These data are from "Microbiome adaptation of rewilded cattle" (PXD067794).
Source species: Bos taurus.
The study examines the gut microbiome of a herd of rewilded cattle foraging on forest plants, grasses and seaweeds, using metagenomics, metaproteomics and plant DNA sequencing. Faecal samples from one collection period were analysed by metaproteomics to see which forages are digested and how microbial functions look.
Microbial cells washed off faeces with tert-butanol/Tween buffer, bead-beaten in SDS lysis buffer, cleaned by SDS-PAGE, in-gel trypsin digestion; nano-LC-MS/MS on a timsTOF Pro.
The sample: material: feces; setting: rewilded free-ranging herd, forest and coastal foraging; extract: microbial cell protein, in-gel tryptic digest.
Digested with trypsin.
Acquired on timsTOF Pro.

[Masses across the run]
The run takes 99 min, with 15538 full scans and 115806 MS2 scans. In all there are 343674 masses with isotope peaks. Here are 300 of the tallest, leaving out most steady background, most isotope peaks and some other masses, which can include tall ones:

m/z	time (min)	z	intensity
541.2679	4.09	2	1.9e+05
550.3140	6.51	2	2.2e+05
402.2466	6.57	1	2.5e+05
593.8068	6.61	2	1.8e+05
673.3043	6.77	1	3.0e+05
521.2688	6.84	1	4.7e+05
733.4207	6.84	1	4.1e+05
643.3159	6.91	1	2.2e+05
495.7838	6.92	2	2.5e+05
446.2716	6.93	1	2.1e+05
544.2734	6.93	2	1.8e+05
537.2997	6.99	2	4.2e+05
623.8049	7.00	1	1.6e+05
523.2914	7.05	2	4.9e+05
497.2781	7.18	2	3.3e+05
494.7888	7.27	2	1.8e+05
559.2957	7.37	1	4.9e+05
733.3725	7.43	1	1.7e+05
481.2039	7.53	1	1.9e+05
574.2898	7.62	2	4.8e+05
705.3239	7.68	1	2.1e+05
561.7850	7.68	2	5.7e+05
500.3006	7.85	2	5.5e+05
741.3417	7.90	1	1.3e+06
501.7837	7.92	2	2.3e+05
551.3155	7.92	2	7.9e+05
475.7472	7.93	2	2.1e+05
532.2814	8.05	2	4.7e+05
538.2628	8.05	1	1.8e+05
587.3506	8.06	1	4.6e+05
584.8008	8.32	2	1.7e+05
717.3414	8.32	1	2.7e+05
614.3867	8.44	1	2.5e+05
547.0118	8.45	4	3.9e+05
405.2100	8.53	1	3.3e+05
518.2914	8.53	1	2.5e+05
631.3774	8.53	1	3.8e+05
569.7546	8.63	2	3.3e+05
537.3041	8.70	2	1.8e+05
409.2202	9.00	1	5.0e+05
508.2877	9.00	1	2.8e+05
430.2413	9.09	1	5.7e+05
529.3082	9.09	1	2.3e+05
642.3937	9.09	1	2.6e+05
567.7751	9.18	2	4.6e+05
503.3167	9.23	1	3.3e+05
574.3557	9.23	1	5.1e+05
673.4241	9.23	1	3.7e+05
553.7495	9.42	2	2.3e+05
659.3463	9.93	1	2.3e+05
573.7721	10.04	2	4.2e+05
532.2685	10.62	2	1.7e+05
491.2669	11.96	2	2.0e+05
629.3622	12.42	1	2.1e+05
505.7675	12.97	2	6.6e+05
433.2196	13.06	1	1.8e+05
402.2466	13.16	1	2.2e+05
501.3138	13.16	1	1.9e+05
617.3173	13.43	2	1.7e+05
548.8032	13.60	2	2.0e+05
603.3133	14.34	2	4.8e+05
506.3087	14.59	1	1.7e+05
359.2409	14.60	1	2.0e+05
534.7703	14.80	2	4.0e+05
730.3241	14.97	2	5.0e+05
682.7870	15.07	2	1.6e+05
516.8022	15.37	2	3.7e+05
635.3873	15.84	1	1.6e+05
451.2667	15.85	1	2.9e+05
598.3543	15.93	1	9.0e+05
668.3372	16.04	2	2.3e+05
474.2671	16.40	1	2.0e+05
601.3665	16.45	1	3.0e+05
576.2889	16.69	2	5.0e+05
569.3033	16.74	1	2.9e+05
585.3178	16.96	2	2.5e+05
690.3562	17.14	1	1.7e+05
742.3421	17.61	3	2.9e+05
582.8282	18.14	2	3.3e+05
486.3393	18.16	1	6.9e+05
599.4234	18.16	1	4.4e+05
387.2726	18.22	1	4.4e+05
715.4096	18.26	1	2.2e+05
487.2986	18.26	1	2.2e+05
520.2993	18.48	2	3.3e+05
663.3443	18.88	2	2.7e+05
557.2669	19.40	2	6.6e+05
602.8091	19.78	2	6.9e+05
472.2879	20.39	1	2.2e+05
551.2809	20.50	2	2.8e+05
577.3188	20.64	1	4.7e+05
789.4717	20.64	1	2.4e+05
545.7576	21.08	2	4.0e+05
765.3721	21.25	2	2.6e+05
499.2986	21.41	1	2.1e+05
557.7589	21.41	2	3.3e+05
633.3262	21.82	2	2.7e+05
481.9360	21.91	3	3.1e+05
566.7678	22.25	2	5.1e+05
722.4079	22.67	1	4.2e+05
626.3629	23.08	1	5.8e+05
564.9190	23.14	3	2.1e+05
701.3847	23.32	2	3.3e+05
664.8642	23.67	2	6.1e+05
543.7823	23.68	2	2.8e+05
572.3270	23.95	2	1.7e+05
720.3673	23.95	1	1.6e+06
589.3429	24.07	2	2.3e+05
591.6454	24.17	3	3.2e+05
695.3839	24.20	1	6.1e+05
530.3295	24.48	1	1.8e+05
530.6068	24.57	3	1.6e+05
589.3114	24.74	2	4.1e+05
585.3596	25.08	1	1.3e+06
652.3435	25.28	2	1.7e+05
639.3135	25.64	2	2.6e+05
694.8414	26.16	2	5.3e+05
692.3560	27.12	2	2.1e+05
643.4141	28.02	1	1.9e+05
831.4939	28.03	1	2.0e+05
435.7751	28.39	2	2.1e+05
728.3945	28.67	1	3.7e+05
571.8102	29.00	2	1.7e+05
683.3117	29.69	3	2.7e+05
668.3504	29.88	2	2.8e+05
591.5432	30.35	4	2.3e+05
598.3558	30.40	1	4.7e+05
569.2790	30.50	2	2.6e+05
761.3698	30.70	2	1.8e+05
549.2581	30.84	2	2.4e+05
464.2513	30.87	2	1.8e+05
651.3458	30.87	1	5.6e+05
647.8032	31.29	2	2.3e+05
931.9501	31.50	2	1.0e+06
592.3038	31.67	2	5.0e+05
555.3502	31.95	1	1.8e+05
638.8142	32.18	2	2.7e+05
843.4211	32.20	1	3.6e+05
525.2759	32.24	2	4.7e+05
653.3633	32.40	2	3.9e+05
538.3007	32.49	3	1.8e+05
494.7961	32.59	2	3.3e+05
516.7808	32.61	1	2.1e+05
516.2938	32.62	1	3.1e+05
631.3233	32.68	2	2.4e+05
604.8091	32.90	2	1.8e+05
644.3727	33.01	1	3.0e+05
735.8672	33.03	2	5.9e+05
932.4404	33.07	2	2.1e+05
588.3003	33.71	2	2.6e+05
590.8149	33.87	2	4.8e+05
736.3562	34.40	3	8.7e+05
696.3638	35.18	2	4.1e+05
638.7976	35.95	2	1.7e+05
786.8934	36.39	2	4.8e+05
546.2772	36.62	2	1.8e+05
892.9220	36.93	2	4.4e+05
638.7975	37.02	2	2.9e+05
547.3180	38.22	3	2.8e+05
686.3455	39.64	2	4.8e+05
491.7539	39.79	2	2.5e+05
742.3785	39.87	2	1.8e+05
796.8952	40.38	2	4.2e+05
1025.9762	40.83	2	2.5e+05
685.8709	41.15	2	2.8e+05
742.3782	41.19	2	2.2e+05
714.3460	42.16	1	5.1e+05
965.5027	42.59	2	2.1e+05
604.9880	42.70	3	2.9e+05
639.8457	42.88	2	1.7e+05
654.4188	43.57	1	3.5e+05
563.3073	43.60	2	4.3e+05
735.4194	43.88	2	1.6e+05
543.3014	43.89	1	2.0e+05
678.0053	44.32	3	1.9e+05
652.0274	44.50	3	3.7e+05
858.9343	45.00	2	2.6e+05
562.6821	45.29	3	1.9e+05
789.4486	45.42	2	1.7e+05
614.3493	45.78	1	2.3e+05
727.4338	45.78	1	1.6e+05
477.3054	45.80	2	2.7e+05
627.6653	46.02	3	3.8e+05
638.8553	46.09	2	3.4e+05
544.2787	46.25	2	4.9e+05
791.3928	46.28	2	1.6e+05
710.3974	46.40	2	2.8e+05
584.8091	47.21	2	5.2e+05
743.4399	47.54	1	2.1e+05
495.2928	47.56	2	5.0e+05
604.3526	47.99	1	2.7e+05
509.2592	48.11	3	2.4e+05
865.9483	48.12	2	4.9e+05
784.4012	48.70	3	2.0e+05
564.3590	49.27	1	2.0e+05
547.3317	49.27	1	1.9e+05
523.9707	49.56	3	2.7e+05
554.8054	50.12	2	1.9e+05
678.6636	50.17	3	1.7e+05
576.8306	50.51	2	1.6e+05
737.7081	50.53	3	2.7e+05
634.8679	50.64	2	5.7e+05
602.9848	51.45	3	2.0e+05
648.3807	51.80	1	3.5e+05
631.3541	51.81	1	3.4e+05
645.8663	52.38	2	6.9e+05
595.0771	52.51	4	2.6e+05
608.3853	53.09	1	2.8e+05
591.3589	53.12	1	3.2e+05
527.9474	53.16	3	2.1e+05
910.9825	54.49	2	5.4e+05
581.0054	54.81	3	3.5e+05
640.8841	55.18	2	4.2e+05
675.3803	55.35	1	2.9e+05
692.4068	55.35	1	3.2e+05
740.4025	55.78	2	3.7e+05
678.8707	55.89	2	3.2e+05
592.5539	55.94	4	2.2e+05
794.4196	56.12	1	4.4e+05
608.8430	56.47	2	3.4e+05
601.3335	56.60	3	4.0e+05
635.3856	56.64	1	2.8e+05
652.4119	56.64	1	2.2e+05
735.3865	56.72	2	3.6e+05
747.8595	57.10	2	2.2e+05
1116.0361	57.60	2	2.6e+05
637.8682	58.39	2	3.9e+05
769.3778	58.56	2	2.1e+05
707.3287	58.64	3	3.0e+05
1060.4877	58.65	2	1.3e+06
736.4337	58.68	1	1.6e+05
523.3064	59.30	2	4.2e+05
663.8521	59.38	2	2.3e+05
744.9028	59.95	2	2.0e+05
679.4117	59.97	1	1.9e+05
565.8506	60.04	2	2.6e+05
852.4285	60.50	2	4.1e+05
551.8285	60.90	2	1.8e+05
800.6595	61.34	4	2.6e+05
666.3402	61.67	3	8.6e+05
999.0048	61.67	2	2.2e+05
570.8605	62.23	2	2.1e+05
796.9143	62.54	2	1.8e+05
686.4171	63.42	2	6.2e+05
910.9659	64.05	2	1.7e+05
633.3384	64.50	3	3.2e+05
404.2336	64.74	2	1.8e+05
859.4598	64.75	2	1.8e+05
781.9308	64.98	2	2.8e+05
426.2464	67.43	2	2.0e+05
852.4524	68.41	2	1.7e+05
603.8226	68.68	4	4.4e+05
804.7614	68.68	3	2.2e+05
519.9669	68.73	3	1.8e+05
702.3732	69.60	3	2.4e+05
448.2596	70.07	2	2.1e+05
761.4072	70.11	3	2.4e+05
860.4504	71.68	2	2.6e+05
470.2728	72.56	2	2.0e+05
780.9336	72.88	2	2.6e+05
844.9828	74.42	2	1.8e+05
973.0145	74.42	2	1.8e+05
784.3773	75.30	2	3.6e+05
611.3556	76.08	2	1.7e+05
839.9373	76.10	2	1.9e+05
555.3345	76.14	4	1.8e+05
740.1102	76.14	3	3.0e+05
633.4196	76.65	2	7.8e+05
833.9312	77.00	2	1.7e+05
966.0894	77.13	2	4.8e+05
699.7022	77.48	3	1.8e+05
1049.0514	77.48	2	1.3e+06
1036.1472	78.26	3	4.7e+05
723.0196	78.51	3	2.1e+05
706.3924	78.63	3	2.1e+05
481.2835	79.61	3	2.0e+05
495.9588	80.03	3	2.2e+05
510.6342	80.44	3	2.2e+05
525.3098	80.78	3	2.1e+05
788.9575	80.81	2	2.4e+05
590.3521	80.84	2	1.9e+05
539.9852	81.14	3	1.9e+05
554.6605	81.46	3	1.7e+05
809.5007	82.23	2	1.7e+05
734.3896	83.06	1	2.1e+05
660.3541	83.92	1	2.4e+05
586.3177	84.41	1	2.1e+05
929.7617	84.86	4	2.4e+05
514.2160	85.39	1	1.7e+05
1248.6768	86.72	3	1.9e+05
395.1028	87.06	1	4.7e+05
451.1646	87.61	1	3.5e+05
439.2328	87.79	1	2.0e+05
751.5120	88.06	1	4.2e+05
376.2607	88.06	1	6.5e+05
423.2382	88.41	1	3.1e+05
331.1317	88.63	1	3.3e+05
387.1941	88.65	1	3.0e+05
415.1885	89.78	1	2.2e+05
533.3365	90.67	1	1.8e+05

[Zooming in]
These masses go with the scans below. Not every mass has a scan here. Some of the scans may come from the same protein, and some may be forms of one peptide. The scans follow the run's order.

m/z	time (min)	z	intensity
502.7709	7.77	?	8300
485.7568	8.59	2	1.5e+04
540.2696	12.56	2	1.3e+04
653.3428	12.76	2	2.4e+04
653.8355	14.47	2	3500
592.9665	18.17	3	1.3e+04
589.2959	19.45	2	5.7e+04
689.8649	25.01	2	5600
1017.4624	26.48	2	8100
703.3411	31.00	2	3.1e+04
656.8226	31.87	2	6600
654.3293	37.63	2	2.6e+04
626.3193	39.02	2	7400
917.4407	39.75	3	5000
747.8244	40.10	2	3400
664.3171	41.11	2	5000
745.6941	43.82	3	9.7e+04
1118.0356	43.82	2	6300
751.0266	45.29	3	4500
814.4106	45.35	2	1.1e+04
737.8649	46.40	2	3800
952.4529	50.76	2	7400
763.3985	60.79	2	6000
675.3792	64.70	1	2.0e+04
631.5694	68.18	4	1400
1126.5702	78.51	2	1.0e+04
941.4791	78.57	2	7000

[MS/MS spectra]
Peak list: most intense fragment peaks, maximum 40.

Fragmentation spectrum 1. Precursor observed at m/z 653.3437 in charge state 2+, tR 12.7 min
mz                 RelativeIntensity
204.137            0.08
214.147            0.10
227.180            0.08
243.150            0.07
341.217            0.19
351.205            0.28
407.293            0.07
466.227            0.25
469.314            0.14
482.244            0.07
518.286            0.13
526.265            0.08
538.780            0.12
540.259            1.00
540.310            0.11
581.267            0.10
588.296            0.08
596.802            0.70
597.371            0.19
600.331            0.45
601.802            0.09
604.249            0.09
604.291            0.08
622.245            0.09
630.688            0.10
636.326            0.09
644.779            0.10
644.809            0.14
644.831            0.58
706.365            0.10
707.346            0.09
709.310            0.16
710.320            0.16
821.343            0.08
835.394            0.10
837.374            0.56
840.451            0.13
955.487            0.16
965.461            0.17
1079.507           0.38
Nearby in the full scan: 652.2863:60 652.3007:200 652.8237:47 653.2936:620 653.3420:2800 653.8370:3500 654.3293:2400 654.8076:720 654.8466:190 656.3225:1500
Call: ILNKQQDDFGK
ID confidence: 0.99
Matched peaks: [(540.259, "y9 2+"), (596.802, "y10 2+"), (644.831, "precursor-NH3 2+"), (837.374, "y7"), (1079.507, "y9"), (351.205, "y3"), (466.227, "y4"), (341.217, "b3"), (597.371, "b5"), (965.461, "y8"), (955.487, "b8"), (709.310, "y6"), (469.314, "b4"), (840.451, "b7"), (581.267, "y5"), (588.296, "y10-NH3 2+"), (204.137, "y2")]

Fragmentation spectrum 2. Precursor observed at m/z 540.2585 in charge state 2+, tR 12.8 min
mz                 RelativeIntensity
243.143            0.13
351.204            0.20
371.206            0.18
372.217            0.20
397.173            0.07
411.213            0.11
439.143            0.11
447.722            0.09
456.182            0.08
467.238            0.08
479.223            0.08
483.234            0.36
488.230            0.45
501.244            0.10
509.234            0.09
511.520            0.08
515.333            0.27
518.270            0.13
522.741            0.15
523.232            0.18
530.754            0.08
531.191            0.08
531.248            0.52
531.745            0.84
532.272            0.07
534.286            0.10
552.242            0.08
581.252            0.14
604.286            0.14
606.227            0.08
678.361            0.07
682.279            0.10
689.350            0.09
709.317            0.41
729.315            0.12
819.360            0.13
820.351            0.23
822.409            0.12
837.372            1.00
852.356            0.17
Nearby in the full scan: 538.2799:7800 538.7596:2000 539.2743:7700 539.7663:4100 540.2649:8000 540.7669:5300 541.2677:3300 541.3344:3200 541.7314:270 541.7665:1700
Compared with scan 1, this peptide measures about 226.17 Da lighter. Recurring here: scan 1's y3, y5, y6 and y7. Moved by the same mass: scan 1's b4 to 243.143 (b2 here), b5 to 371.206 (b3 here), b8 to 729.315 (b6 here).
Call: NKQQDDFGK
ID confidence: 0.99
Matched peaks: [(837.372, "y7"), (531.745, "precursor-NH3 2+"), (531.248, "precursor-H2O 2+"), (709.317, "y6"), (483.234, "y8 2+"), (820.351, "y7-NH3"), (351.204, "y3"), (371.206, "b3"), (581.252, "y5"), (243.143, "b2"), (819.360, "y7-H2O"), (729.315, "b6")]

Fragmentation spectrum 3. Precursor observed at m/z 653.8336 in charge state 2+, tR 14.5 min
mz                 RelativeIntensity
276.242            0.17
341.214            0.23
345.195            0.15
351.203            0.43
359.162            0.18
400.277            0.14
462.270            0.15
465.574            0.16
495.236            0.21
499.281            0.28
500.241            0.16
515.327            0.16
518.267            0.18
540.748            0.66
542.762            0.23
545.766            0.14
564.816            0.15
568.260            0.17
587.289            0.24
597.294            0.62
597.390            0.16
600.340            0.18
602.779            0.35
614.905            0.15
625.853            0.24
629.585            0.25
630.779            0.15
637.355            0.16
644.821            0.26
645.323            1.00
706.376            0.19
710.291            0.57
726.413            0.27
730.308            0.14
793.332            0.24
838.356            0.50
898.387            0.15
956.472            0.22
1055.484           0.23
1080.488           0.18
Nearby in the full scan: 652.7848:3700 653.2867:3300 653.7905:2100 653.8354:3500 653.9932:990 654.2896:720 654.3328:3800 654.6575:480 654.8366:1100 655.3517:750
Relative to scan 1, the neutral mass is about 0.98 Da heavier. Shared peaks include scan 1's b3 and y3. Shifted by that mass, divided by the ion's charge: that scan's b8 to 956.472, y6 to 710.291, y7 to 838.356, y9 to 1080.488, y9 2+ to 540.748.
Call: ILNKQQ[Deamidated]DDFGK
ID confidence: 0.95
Matched peaks: [(645.323, "precursor-NH3 2+"), (540.748, "y9 2+"), (597.294, "y10 2+"), (710.291, "y6"), (838.356, "y7"), (351.203, "y3"), (726.413, "b6"), (644.821, "precursor-H2O 2+"), (341.214, "b3"), (956.472, "b8"), (1080.488, "y9"), (500.241, "int. NKQQ[Deamidated]")]

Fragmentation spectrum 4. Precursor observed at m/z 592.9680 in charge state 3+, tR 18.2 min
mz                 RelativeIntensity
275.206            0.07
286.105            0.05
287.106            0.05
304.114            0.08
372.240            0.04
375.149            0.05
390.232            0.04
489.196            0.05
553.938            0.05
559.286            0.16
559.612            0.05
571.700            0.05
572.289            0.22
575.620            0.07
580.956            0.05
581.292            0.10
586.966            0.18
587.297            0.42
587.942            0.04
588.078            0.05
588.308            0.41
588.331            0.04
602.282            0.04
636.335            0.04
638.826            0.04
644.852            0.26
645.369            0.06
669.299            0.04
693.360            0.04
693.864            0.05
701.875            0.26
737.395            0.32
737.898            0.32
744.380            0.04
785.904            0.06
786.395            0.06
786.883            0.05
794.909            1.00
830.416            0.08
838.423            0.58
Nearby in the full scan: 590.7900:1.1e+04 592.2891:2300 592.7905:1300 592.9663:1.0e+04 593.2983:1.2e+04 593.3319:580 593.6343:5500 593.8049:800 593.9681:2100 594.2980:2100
Call: TSDANINW[Oxidation]NNLKDKK
ID confidence: 0.65
Matched peaks: [(794.909, "y13 2+"), (838.423, "y14 2+"), (587.297, "precursor-NH3 3+"), (588.308, "y9 2+"), (737.898, "y12 2+ isotope"), (737.395, "y12 2+"), (701.875, "y11 2+"), (644.852, "y10 2+"), (586.966, "precursor-H2O 3+"), (559.286, "y14 3+"), (304.114, "b3"), (275.206, "y2"), (786.395, "y13-NH3 2+"), (785.904, "y13-H2O 2+"), (693.864, "y11-NH3 2+ isotope"), (375.149, "b4"), (286.105, "b3-H2O"), (489.196, "b5"), (390.232, "y3"), (636.335, "y10-NH3 2+"), (602.282, "b6"), (693.360, "y11-NH3 2+")]

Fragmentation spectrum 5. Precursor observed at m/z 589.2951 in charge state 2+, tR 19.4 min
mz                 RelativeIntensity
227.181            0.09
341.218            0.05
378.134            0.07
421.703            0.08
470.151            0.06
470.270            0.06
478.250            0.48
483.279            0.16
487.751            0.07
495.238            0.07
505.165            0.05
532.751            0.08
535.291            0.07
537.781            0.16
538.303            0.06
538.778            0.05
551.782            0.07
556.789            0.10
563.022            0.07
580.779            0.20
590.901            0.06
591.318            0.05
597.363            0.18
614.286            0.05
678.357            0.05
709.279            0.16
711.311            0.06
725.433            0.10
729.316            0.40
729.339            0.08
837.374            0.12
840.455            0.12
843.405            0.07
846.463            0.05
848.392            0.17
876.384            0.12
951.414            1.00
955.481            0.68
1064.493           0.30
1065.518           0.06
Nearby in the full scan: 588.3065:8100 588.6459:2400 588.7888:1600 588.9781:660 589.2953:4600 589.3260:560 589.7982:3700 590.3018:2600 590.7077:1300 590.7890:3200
Compared with scan 1, this peptide measures about 128.10 Da lighter. The peaks in common include that scan's b3, b5, b7 and b8. Shifted by that mass, divided by the ion's charge: that scan's y7 to 709.279 (y6 here), y8 to 837.374 (y7 here), y9 to 951.414 (y8 here), y10 2+ to 532.751 (y9 2+ here).
Call: ILNKQQDDFG
ID confidence: 0.99
Matched peaks: [(951.414, "y8"), (955.481, "b8"), (478.250, "b8 2+"), (1064.493, "y9"), (580.779, "precursor-NH3 2+"), (597.363, "b5"), (709.279, "y6"), (837.374, "y7"), (840.455, "b7"), (725.433, "b6"), (532.751, "y9 2+"), (551.782, "b9 2+"), (341.218, "b3")]

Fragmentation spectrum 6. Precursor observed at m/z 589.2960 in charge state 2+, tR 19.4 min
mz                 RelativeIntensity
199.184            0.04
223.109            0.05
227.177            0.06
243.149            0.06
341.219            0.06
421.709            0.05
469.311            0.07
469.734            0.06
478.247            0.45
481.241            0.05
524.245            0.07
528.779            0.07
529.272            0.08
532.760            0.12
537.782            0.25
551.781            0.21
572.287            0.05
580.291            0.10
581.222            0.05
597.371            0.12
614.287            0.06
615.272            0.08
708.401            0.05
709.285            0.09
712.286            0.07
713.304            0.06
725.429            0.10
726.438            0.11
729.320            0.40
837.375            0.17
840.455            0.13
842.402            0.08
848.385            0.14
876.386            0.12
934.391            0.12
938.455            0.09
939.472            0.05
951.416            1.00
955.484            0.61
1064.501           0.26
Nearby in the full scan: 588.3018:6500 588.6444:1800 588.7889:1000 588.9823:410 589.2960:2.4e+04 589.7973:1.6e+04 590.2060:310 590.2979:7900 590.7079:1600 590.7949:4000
The same precursor as scan 5 and at about the same time. Recurring here: scan 5's b8, b8 2+, b9 2+, y6, y7, y8, y9 and y9 2+.
Call: ILNKQQDDFG
ID confidence: 0.99
Matched peaks: [(951.416, "y8"), (955.484, "b8"), (478.247, "b8 2+"), (1064.501, "y9"), (551.781, "b9 2+"), (837.375, "y7"), (840.455, "b7"), (597.371, "b5"), (934.391, "y8-NH3"), (532.760, "y9 2+"), (725.429, "b6"), (580.291, "precursor-H2O 2+"), (709.285, "y6"), (938.455, "b8-NH3"), (469.311, "b4"), (524.245, "y9-NH3 2+"), (227.177, "b2"), (469.734, "b8-NH3 2+"), (341.219, "b3"), (581.222, "y5"), (223.109, "y2"), (708.401, "b6-NH3"), (199.184, "a2")]

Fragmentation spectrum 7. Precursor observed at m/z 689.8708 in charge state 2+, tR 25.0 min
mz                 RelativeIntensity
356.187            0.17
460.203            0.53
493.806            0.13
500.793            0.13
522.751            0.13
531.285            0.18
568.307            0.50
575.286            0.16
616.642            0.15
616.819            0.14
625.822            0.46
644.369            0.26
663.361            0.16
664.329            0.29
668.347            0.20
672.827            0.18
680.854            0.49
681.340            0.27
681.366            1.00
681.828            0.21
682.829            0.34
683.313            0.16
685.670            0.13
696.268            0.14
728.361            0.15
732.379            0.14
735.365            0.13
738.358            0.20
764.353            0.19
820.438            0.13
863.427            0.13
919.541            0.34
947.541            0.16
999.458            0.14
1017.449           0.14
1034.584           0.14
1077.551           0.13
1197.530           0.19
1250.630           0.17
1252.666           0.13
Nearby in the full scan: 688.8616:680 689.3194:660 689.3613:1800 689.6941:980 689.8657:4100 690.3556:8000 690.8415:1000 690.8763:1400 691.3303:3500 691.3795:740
Call: KDTDFKLNELR
ID confidence: 0.99
Matched peaks: [(460.203, "b4"), (568.307, "y9 2+"), (680.854, "precursor-H2O 2+"), (625.822, "y10 2+"), (919.541, "y7"), (644.369, "y5"), (531.285, "y4"), (1250.630, "y10"), (616.819, "y10-H2O 2+"), (735.365, "b6")]

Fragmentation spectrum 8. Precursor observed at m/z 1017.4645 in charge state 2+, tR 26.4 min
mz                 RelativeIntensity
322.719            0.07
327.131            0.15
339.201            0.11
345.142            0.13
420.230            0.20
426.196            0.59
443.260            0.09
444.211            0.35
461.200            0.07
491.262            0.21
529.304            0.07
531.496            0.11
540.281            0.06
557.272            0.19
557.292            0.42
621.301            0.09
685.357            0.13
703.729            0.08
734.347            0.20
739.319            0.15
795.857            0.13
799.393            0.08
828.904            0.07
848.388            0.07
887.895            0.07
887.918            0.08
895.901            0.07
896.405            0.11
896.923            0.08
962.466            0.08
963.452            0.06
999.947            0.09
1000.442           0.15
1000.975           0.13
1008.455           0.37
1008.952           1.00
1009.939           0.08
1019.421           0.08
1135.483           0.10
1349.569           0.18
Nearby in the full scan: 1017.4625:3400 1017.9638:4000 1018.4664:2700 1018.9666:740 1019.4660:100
Call: DQTVIQNTDGNNNEAW[Oxidation]AK
ID confidence: 0.60
Matched peaks: [(1008.952, "precursor-NH3 2+"), (426.196, "b4-H2O"), (557.292, "b5"), (1008.455, "precursor-H2O 2+"), (444.211, "b4"), (491.262, "y4"), (420.230, "y3"), (734.347, "y6"), (1349.569, "y12"), (327.131, "b3-H2O"), (739.319, "y13 2+"), (795.857, "y14 2+"), (685.357, "b6"), (345.142, "b3"), (799.393, "b7"), (848.388, "y7")]

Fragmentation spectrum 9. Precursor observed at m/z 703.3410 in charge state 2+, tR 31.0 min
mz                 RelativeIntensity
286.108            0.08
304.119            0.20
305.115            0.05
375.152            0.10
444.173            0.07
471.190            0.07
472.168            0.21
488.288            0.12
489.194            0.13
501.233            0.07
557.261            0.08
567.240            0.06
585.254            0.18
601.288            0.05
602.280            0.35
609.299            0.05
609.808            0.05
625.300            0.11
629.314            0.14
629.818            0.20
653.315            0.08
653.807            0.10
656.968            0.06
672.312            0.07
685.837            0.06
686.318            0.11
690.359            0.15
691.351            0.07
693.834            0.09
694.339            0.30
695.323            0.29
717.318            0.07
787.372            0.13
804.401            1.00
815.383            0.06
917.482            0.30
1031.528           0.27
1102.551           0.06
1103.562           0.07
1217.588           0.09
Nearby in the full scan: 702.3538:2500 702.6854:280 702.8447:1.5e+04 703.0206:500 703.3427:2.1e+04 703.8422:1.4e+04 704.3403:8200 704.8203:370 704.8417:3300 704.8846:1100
Call: TSDANINW[Oxidation]NNLK
ID confidence: 0.90
Matched peaks: [(804.401, "y6"), (602.280, "b6"), (694.339, "precursor-H2O 2+"), (917.482, "y7"), (1031.528, "y8"), (472.168, "b5-NH3"), (304.119, "b3"), (585.254, "b6-NH3"), (690.359, "y5"), (489.194, "b5"), (787.372, "y6-NH3"), (488.288, "y4"), (375.152, "b4"), (1217.588, "y10"), (286.108, "b3-H2O"), (471.190, "b5-H2O"), (1103.562, "y9 isotope"), (1102.551, "y9"), (609.299, "y10 2+")]

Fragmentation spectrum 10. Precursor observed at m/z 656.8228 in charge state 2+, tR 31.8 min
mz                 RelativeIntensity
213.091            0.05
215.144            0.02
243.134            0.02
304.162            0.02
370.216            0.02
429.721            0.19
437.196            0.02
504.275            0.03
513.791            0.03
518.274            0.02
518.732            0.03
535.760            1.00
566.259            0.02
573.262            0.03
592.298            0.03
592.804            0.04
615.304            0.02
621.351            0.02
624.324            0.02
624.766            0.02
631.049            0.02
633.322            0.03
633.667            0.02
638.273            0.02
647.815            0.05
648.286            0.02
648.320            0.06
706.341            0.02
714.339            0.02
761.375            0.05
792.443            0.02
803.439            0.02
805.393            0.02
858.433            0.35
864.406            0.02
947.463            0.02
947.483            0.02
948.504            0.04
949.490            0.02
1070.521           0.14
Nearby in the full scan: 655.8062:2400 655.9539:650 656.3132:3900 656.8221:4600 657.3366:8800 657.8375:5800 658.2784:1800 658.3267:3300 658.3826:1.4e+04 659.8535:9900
Call: ELPDPQESIQ[Deamidated]R
ID confidence: 0.99
Matched peaks: [(535.760, "y9 2+"), (858.433, "y7"), (429.721, "y7 2+"), (1070.521, "y9"), (648.320, "precursor-H2O 2+ isotope"), (647.815, "precursor-H2O 2+"), (761.375, "y6"), (504.275, "y4"), (633.322, "y5"), (592.298, "y10 2+"), (304.162, "y2"), (615.304, "y5-H2O"), (243.134, "b2")]

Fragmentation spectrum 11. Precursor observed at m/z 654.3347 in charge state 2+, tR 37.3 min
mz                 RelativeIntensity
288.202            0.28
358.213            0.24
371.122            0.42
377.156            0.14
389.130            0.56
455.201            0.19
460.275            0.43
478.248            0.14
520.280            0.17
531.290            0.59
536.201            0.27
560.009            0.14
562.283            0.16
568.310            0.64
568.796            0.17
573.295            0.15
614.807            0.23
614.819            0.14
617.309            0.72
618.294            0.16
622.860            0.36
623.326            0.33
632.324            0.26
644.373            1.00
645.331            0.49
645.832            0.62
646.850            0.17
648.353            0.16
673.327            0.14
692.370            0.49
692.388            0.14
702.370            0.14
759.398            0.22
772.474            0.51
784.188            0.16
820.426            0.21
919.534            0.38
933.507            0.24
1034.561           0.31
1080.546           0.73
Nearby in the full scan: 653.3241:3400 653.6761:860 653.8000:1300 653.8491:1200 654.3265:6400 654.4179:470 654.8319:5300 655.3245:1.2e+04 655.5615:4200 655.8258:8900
Compared with scan 7, the neutral mass is about 71.07 Da lighter. The peaks in common include that scan's y4, y5, y7 and y9 2+. Shifted by that mass: scan 7's b4 to 389.130 (b3 here).
Call: [Carbamidomethyl]-DTDFKLNELR
ID confidence: 0.85
Matched peaks: [(644.373, "y5"), (568.310, "y9 2+"), (645.832, "precursor-NH3 2+"), (531.290, "y4"), (389.130, "b3"), (772.474, "y6"), (645.331, "precursor-H2O 2+"), (460.275, "y7 2+"), (371.122, "b3-H2O"), (919.534, "y7"), (1034.561, "y8"), (288.202, "y2"), (536.201, "b4")]

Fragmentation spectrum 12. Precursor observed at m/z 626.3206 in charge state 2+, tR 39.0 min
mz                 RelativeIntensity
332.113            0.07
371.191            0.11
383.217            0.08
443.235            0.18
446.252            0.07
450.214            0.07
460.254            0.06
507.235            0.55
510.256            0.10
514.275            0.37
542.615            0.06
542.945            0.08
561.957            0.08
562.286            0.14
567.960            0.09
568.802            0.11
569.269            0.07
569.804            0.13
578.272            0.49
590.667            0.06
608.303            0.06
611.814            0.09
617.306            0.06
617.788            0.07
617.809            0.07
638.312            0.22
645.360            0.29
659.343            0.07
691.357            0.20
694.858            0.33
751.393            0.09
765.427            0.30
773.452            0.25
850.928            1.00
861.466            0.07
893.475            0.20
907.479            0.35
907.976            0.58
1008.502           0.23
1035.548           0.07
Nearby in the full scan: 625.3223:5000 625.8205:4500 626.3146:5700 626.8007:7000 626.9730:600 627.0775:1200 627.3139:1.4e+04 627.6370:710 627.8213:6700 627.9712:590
Call: DTDFKLN[Deamidated]ELR
ID confidence: 0.55
Matched peaks: [(645.360, "y5"), (773.452, "y6"), (568.802, "y9 2+"), (617.809, "precursor-NH3 2+"), (332.113, "b3"), (1035.548, "y8"), (617.306, "precursor-H2O 2+")]

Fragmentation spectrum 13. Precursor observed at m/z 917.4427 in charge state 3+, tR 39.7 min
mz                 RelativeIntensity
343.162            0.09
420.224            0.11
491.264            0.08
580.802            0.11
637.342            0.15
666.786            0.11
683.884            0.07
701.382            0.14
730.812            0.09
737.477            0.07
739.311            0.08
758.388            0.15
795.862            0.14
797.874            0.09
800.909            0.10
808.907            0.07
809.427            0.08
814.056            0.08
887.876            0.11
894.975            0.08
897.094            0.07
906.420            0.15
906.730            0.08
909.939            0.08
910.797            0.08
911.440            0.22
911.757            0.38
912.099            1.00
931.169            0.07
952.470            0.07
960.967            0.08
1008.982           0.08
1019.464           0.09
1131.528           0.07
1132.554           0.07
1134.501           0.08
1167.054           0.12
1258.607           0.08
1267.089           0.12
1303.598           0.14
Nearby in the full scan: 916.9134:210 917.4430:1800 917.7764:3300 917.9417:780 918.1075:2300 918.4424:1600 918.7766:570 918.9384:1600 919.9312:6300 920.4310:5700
Call: GDVAFVKDQTVIQNTDGNNNEAW[Oxidation]AK
ID confidence: 0.35
Matched peaks: [(912.099, "precursor-NH3 3+ isotope"), (911.757, "precursor-NH3 3+"), (911.440, "precursor-H2O 3+"), (637.342, "b12 2+"), (758.388, "b14 2+"), (701.382, "b13 2+"), (795.862, "y14 2+"), (1267.089, "b23 2+"), (666.786, "y12-NH3 2+"), (580.802, "b11 2+"), (420.224, "y3"), (730.812, "y13-NH3 2+"), (343.162, "b4"), (1019.464, "y9"), (1134.501, "y10"), (491.264, "y4"), (1008.982, "b19 2+"), (739.311, "y13 2+"), (808.907, "b15 2+")]

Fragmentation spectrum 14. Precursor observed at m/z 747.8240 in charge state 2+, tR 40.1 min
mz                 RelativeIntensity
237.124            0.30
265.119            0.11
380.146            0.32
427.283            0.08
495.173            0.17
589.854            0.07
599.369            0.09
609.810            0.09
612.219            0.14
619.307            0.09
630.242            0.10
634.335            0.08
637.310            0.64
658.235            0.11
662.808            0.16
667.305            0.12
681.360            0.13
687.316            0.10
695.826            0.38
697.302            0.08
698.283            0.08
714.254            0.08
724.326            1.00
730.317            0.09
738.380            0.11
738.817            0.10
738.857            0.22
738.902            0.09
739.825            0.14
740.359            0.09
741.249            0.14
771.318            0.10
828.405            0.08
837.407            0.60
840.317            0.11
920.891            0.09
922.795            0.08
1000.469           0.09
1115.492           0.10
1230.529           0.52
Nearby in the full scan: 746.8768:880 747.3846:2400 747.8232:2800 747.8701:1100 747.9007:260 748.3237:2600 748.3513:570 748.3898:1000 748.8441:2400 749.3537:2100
Call: TYDS[Formyl]YLGDDYVR
ID confidence: 0.90
Matched peaks: [(724.326, "y6"), (837.407, "y7"), (1230.529, "y10"), (380.146, "b3"), (237.124, "a2"), (495.173, "b4"), (667.305, "y5"), (265.119, "b2"), (658.235, "b5"), (738.817, "precursor-H2O 2+"), (630.242, "a5"), (1115.492, "y9"), (771.318, "b6"), (1000.469, "y8"), (697.302, "y11 2+")]

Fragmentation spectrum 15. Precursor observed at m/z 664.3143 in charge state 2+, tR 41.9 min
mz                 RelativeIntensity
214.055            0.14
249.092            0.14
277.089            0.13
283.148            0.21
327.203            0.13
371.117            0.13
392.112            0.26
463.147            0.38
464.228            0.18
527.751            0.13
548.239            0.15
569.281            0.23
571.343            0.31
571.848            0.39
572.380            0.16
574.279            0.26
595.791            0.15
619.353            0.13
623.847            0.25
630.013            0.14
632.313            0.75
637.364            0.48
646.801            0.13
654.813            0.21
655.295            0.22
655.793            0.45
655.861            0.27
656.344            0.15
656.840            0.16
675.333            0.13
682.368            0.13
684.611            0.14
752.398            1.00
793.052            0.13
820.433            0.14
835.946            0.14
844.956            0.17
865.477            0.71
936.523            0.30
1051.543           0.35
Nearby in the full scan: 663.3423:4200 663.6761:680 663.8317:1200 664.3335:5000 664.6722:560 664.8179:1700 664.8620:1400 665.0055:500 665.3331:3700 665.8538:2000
Call: M[Oxidation]EDALDSYVIR
ID confidence: 0.99
Matched peaks: [(752.398, "y6"), (632.313, "precursor-CH4SO 2+"), (865.477, "y7"), (637.364, "y5"), (655.793, "precursor-NH3 2+"), (463.147, "b4"), (1051.543, "y9"), (936.523, "y8"), (392.112, "b3"), (655.295, "precursor-H2O 2+"), (249.092, "a2"), (277.089, "b2"), (619.353, "y5-H2O")]

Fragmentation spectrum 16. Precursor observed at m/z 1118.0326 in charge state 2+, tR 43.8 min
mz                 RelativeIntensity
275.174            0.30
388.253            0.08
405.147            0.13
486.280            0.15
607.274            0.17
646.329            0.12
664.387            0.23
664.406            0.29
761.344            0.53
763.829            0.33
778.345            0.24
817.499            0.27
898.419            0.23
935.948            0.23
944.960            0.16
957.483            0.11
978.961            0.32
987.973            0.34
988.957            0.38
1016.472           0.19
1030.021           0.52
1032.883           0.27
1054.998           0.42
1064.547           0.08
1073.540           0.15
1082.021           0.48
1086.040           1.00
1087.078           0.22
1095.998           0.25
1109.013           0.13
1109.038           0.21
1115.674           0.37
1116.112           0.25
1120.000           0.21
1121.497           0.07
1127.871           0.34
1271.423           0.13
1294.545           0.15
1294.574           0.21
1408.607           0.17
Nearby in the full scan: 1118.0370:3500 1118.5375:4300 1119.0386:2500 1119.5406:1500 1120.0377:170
Call: IM[Oxidation]KGEADAM[Oxidation]SLDGGYLYIAGK
ID confidence: 0.90
Matched peaks: [(1086.040, "precursor-CH4SO 2+"), (761.344, "b7"), (987.973, "y19 2+"), (978.961, "y19-H2O 2+"), (275.174, "y3"), (664.406, "y6"), (1109.038, "precursor-H2O 2+"), (1294.574, "b12"), (1016.472, "b19 2+"), (1408.607, "b14"), (405.147, "int. ADAM[Oxidation]"), (646.329, "b6"), (388.253, "y4")]

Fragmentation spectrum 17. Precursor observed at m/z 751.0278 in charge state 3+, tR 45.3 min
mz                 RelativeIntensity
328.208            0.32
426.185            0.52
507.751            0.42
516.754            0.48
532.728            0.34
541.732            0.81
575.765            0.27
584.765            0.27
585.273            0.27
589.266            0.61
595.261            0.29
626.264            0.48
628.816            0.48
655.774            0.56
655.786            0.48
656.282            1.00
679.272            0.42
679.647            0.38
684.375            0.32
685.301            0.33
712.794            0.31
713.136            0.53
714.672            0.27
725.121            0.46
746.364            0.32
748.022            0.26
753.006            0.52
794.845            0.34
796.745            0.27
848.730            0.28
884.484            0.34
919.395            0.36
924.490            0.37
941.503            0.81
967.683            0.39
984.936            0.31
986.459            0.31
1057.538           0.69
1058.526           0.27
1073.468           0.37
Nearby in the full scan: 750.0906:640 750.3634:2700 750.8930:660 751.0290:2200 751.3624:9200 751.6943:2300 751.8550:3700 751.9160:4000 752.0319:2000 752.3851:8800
Call: IM[Oxidation]KGEADAM[Dioxidation]SLDGGYLYIAGK
ID confidence: 0.40
Matched peaks: [(941.503, "y9"), (541.732, "b10 2+"), (589.266, "b11-H2O 2+"), (655.786, "b12 2+"), (924.490, "y9-NH3"), (532.728, "b10-H2O 2+"), (884.484, "y8"), (712.794, "b14 2+")]

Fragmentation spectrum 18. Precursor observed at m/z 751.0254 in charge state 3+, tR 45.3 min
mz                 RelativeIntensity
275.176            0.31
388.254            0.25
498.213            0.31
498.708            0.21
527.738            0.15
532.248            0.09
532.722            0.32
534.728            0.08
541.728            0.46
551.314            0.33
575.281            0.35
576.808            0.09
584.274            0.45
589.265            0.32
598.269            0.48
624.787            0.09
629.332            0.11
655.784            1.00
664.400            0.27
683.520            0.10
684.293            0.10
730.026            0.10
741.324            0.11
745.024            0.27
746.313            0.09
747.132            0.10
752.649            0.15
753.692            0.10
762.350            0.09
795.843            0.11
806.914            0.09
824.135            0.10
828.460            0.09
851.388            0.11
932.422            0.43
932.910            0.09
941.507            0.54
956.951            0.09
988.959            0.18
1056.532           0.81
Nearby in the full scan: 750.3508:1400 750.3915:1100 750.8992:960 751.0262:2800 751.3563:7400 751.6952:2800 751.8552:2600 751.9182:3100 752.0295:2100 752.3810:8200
Relative to scan 16, the neutral mass is about 16.00 Da heavier. Recurring here: that scan's y3, y4 and y6.
Call: IM[Oxidation]KGEADAM[Dioxidation]SLDGGYLYIAGK
ID confidence: 0.90
Matched peaks: [(655.784, "b12 2+"), (1056.532, "y10"), (941.507, "y9"), (598.269, "b11 2+"), (541.728, "b10 2+"), (932.422, "b17 2+"), (575.281, "b5"), (551.314, "y5"), (589.265, "b11-H2O 2+"), (532.722, "b10-H2O 2+"), (275.176, "y3"), (498.213, "b9 2+"), (664.400, "y6"), (745.024, "precursor-H2O 3+"), (388.254, "y4"), (988.959, "b18 2+"), (684.293, "b13 2+"), (576.808, "y11-NH3 2+")]

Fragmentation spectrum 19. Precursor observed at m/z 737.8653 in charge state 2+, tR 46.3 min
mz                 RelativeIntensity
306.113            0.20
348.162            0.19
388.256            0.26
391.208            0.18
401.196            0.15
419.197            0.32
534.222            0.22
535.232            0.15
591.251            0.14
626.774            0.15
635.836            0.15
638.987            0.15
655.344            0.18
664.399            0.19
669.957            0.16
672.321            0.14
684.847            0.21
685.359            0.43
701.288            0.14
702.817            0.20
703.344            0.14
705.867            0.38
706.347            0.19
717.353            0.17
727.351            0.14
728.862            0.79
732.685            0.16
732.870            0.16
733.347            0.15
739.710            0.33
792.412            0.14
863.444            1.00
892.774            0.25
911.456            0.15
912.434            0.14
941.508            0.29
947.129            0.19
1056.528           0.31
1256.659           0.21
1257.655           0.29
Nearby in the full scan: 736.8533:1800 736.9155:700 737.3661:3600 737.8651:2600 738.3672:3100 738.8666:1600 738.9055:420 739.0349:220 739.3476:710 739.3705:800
Compared with scan 18, the neutral mass is about 776.34 Da lighter. The peaks in common include scan 18's y4, y6, y9 and y10.
Call: AM[Oxidation]SLDGGYLYIAGK
ID confidence: 0.99
Matched peaks: [(728.862, "precursor-H2O 2+"), (705.867, "precursor-CH4SO 2+"), (419.197, "b4"), (1056.528, "y10"), (941.508, "y9"), (1257.655, "y12 isotope"), (388.256, "y4"), (534.222, "b5"), (1256.659, "y12"), (306.113, "b3"), (664.399, "y6"), (591.251, "b6")]

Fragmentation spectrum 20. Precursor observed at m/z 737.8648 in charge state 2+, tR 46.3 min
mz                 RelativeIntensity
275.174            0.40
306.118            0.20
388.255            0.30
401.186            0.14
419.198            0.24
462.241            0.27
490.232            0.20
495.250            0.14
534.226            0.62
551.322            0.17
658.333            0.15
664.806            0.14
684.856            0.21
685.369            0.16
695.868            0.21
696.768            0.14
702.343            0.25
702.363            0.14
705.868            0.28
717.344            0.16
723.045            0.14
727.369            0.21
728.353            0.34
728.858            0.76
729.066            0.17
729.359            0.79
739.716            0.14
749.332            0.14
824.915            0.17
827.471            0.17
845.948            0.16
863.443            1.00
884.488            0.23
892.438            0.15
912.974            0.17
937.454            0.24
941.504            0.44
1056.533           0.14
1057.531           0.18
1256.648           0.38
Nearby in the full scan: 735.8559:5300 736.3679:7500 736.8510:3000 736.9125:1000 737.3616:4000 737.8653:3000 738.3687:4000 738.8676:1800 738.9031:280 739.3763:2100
Same precursor as scan 19 and at about the same time. Shared peaks include that scan's b3, b4, b5, y4, y9, y10 and y12.
Call: AM[Oxidation]SLDGGYLYIAGK
ID confidence: 0.99
Matched peaks: [(729.359, "precursor-NH3 2+"), (728.858, "precursor-H2O 2+"), (534.226, "b5"), (941.504, "y9"), (275.174, "y3"), (1256.648, "y12"), (388.255, "y4"), (705.868, "precursor-CH4SO 2+"), (702.343, "y13 2+"), (419.198, "b4"), (884.488, "y8"), (306.118, "b3"), (1057.531, "y10 isotope"), (827.471, "y7"), (551.322, "y5"), (401.186, "b4-H2O"), (1056.533, "y10")]

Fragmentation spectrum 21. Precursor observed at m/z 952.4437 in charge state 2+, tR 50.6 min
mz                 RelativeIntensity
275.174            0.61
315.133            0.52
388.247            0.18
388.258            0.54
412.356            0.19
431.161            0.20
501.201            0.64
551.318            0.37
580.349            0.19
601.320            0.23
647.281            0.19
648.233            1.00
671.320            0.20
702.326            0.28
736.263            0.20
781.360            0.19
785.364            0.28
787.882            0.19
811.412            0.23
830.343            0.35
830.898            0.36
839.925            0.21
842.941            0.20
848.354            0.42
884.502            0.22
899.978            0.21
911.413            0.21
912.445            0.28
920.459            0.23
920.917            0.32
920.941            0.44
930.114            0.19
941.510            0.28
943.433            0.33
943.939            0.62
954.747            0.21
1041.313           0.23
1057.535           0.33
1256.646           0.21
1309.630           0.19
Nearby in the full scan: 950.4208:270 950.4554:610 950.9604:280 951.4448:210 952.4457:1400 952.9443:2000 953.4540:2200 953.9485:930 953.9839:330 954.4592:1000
Compared with scan 19, this peptide measures about 429.16 Da heavier. Shared peaks include scan 19's y4, y9 and y12. Shifted by that mass: that scan's b4 to 848.354 (b8 here).
Call: [Carbamidomethyl]-GEADAM[Oxidation]SLDGGYLYIAGK
ID confidence: 0.75
Matched peaks: [(648.233, "b6"), (501.201, "b5"), (943.939, "precursor-NH3 2+"), (275.174, "y3"), (388.258, "y4"), (315.133, "b3"), (848.354, "b8"), (551.318, "y5"), (830.898, "y16 2+"), (830.343, "b8-H2O"), (943.433, "precursor-H2O 2+"), (941.510, "y9"), (884.502, "y8"), (1256.646, "y12")]

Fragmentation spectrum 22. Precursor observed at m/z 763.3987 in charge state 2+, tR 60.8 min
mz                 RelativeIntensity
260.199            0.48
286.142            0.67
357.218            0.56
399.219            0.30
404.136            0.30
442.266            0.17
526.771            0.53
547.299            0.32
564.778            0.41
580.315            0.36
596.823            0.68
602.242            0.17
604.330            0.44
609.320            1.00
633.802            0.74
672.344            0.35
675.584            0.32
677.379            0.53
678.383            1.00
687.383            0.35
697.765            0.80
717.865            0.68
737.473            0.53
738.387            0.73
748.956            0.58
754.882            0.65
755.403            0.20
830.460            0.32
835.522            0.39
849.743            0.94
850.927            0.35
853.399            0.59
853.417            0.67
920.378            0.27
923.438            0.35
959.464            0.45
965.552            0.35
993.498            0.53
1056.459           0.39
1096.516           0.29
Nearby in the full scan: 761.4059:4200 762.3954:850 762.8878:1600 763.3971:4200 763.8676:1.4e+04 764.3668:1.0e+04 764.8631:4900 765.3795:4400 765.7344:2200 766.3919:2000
Call: no reliable match

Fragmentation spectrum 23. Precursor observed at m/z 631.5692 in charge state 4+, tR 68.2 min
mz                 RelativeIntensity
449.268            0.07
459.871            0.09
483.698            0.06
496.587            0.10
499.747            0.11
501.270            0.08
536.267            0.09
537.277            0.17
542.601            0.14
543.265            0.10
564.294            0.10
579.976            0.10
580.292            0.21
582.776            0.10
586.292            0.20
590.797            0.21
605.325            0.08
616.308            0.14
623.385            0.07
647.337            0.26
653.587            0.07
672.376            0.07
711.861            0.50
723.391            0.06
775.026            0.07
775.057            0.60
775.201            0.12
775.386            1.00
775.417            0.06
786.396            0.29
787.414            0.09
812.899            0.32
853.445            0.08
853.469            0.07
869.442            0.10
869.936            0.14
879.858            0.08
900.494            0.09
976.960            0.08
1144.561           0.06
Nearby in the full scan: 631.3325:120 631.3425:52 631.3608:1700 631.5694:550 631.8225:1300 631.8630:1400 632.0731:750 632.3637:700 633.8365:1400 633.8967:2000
Call: TVGGKEDVIW[Oxidation]ELLNHAQEHFGK
ID confidence: 0.40
Matched peaks: [(775.386, "y20 3+ isotope"), (775.057, "y20 3+"), (711.861, "y12 2+"), (812.899, "y13 2+"), (786.396, "b8"), (647.337, "y11 2+"), (590.797, "y10 2+"), (869.936, "y14 2+ isotope"), (869.442, "y14 2+")]

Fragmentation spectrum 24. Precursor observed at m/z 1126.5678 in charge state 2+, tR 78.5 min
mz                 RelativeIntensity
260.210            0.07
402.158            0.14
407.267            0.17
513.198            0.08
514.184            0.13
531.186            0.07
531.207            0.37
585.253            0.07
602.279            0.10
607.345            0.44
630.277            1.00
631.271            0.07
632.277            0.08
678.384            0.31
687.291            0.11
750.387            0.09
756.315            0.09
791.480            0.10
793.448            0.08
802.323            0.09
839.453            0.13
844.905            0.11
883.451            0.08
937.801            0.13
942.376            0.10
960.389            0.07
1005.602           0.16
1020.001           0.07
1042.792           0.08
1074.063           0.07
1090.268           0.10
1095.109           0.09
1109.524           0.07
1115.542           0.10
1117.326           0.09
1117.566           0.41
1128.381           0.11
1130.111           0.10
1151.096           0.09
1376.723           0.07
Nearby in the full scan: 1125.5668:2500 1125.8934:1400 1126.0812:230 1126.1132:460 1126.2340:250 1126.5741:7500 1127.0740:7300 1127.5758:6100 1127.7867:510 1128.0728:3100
Call: SQDAEVGDGTTSVTLLAAEFLK
ID confidence: 0.99
Matched peaks: [(630.277, "b6"), (607.345, "y5"), (1117.566, "precursor-H2O 2+"), (531.207, "b5"), (678.384, "y6"), (407.267, "y3"), (1005.602, "y9"), (402.158, "b4"), (514.184, "b5-NH3"), (687.291, "b7"), (602.279, "a6"), (942.376, "b10-H2O"), (791.480, "y7"), (802.323, "b8"), (513.198, "b5-H2O"), (960.389, "b10"), (1074.063, "y21-H2O 2+")]

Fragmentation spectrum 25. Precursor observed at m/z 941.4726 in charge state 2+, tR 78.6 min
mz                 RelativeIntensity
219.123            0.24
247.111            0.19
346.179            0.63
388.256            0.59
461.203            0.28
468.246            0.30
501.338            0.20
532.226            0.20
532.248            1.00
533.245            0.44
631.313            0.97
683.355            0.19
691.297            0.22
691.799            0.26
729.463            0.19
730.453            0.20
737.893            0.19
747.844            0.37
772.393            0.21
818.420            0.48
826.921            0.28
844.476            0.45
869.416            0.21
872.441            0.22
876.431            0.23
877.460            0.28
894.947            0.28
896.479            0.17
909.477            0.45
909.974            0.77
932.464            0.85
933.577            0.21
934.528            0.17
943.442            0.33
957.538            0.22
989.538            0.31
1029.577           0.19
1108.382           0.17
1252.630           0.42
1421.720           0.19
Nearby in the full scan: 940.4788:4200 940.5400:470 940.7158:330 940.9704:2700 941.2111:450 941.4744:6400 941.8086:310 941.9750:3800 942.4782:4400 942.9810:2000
Call: M[Oxidation]VVDAVMM[Dioxidation]LDDLLQLK
ID confidence: 0.45
Runners-up: M[Oxidation]VVDAVM[Dioxidation]MLDDLLQLK (prob. 0.40)
Matched peaks for the first candidate: [(532.248, "b5"), (631.313, "b6"), (932.464, "precursor-H2O 2+"), (909.974, "precursor-CH4SO 2+ isotope"), (346.179, "b3"), (388.256, "y3"), (818.420, "y14 2+"), (844.476, "y7"), (909.477, "precursor-CH4SO 2+"), (468.246, "b5-CH4SO"), (461.203, "b4"), (501.338, "y4"), (247.111, "b2")]

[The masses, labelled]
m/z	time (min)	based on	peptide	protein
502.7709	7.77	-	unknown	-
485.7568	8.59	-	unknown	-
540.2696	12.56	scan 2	NKQQDDFGK	TF
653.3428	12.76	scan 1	ILNKQQDDFGK	TF
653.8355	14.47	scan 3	ILNKQQ[Deamidated]DDFGK	TF
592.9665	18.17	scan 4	TSDANINW[Oxidation]NNLKDKK (uncertain)	TF, if the peptide is right
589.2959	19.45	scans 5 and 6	ILNKQQDDFG	TF
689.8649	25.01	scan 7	KDTDFKLNELR	TF
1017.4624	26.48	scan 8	DQTVIQNTDGNNNEAW[Oxidation]AK (uncertain)	TF, if the peptide is right
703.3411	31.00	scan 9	TSDANINW[Oxidation]NNLK	TF
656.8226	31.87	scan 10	ELPDPQESIQ[Deamidated]R	TF
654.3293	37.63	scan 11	[Carbamidomethyl]-DTDFKLNELR	TF
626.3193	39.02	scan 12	DTDFKLN[Deamidated]ELR (uncertain)	TF, if the peptide is right
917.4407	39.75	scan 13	GDVAFVKDQTVIQNTDGNNNEAW[Oxidation]AK (only a guess)	TF, if the peptide is right
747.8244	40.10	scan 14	TYDS[Formyl]YLGDDYVR	TF
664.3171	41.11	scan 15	M[Oxidation]EDALDSYVIR	PCCA
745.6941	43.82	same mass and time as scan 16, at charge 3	IM[Oxidation]KGEADAM[Oxidation]SLDGGYLYIAGK	TF
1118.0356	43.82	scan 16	IM[Oxidation]KGEADAM[Oxidation]SLDGGYLYIAGK	TF
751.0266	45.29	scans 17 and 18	IM[Oxidation]KGEADAM[Dioxidation]SLDGGYLYIAGK	TF
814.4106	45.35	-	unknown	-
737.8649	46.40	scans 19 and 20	AM[Oxidation]SLDGGYLYIAGK	TF
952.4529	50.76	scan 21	[Carbamidomethyl]-GEADAM[Oxidation]SLDGGYLYIAGK (uncertain)	TF, if the peptide is right
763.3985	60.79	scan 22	unknown	-
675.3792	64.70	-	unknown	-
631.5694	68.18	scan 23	TVGGKEDVIW[Oxidation]ELLNHAQEHFGK (only a guess)	TF, if the peptide is right
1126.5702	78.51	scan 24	SQDAEVGDGTTSVTLLAAEFLK	CCT7
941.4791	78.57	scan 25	M[Oxidation]VVDAVMM[Dioxidation]LDDLLQLK (site uncertain)	CCT7

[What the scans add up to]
- Scans 1, 2, 3, 5, 6, 7, 9, 10, 11, 14, 16, 18, 19 and 20: 10 peptides of Serotransferrin (TF, Q29443). These scans cover residues 121-131, 156-166, 403-423, 457-468, 626-636 and 671-682 of its 704 residues. Scans 4, 8, 12, 13, 17, 21 and 23 may belong here too.
- Scans 24 and 25: 2 peptides of T-complex protein 1 subunit eta (CCT7, Q2NKZ1). These scans cover residues 85-106 and 178-193 of its 543 residues.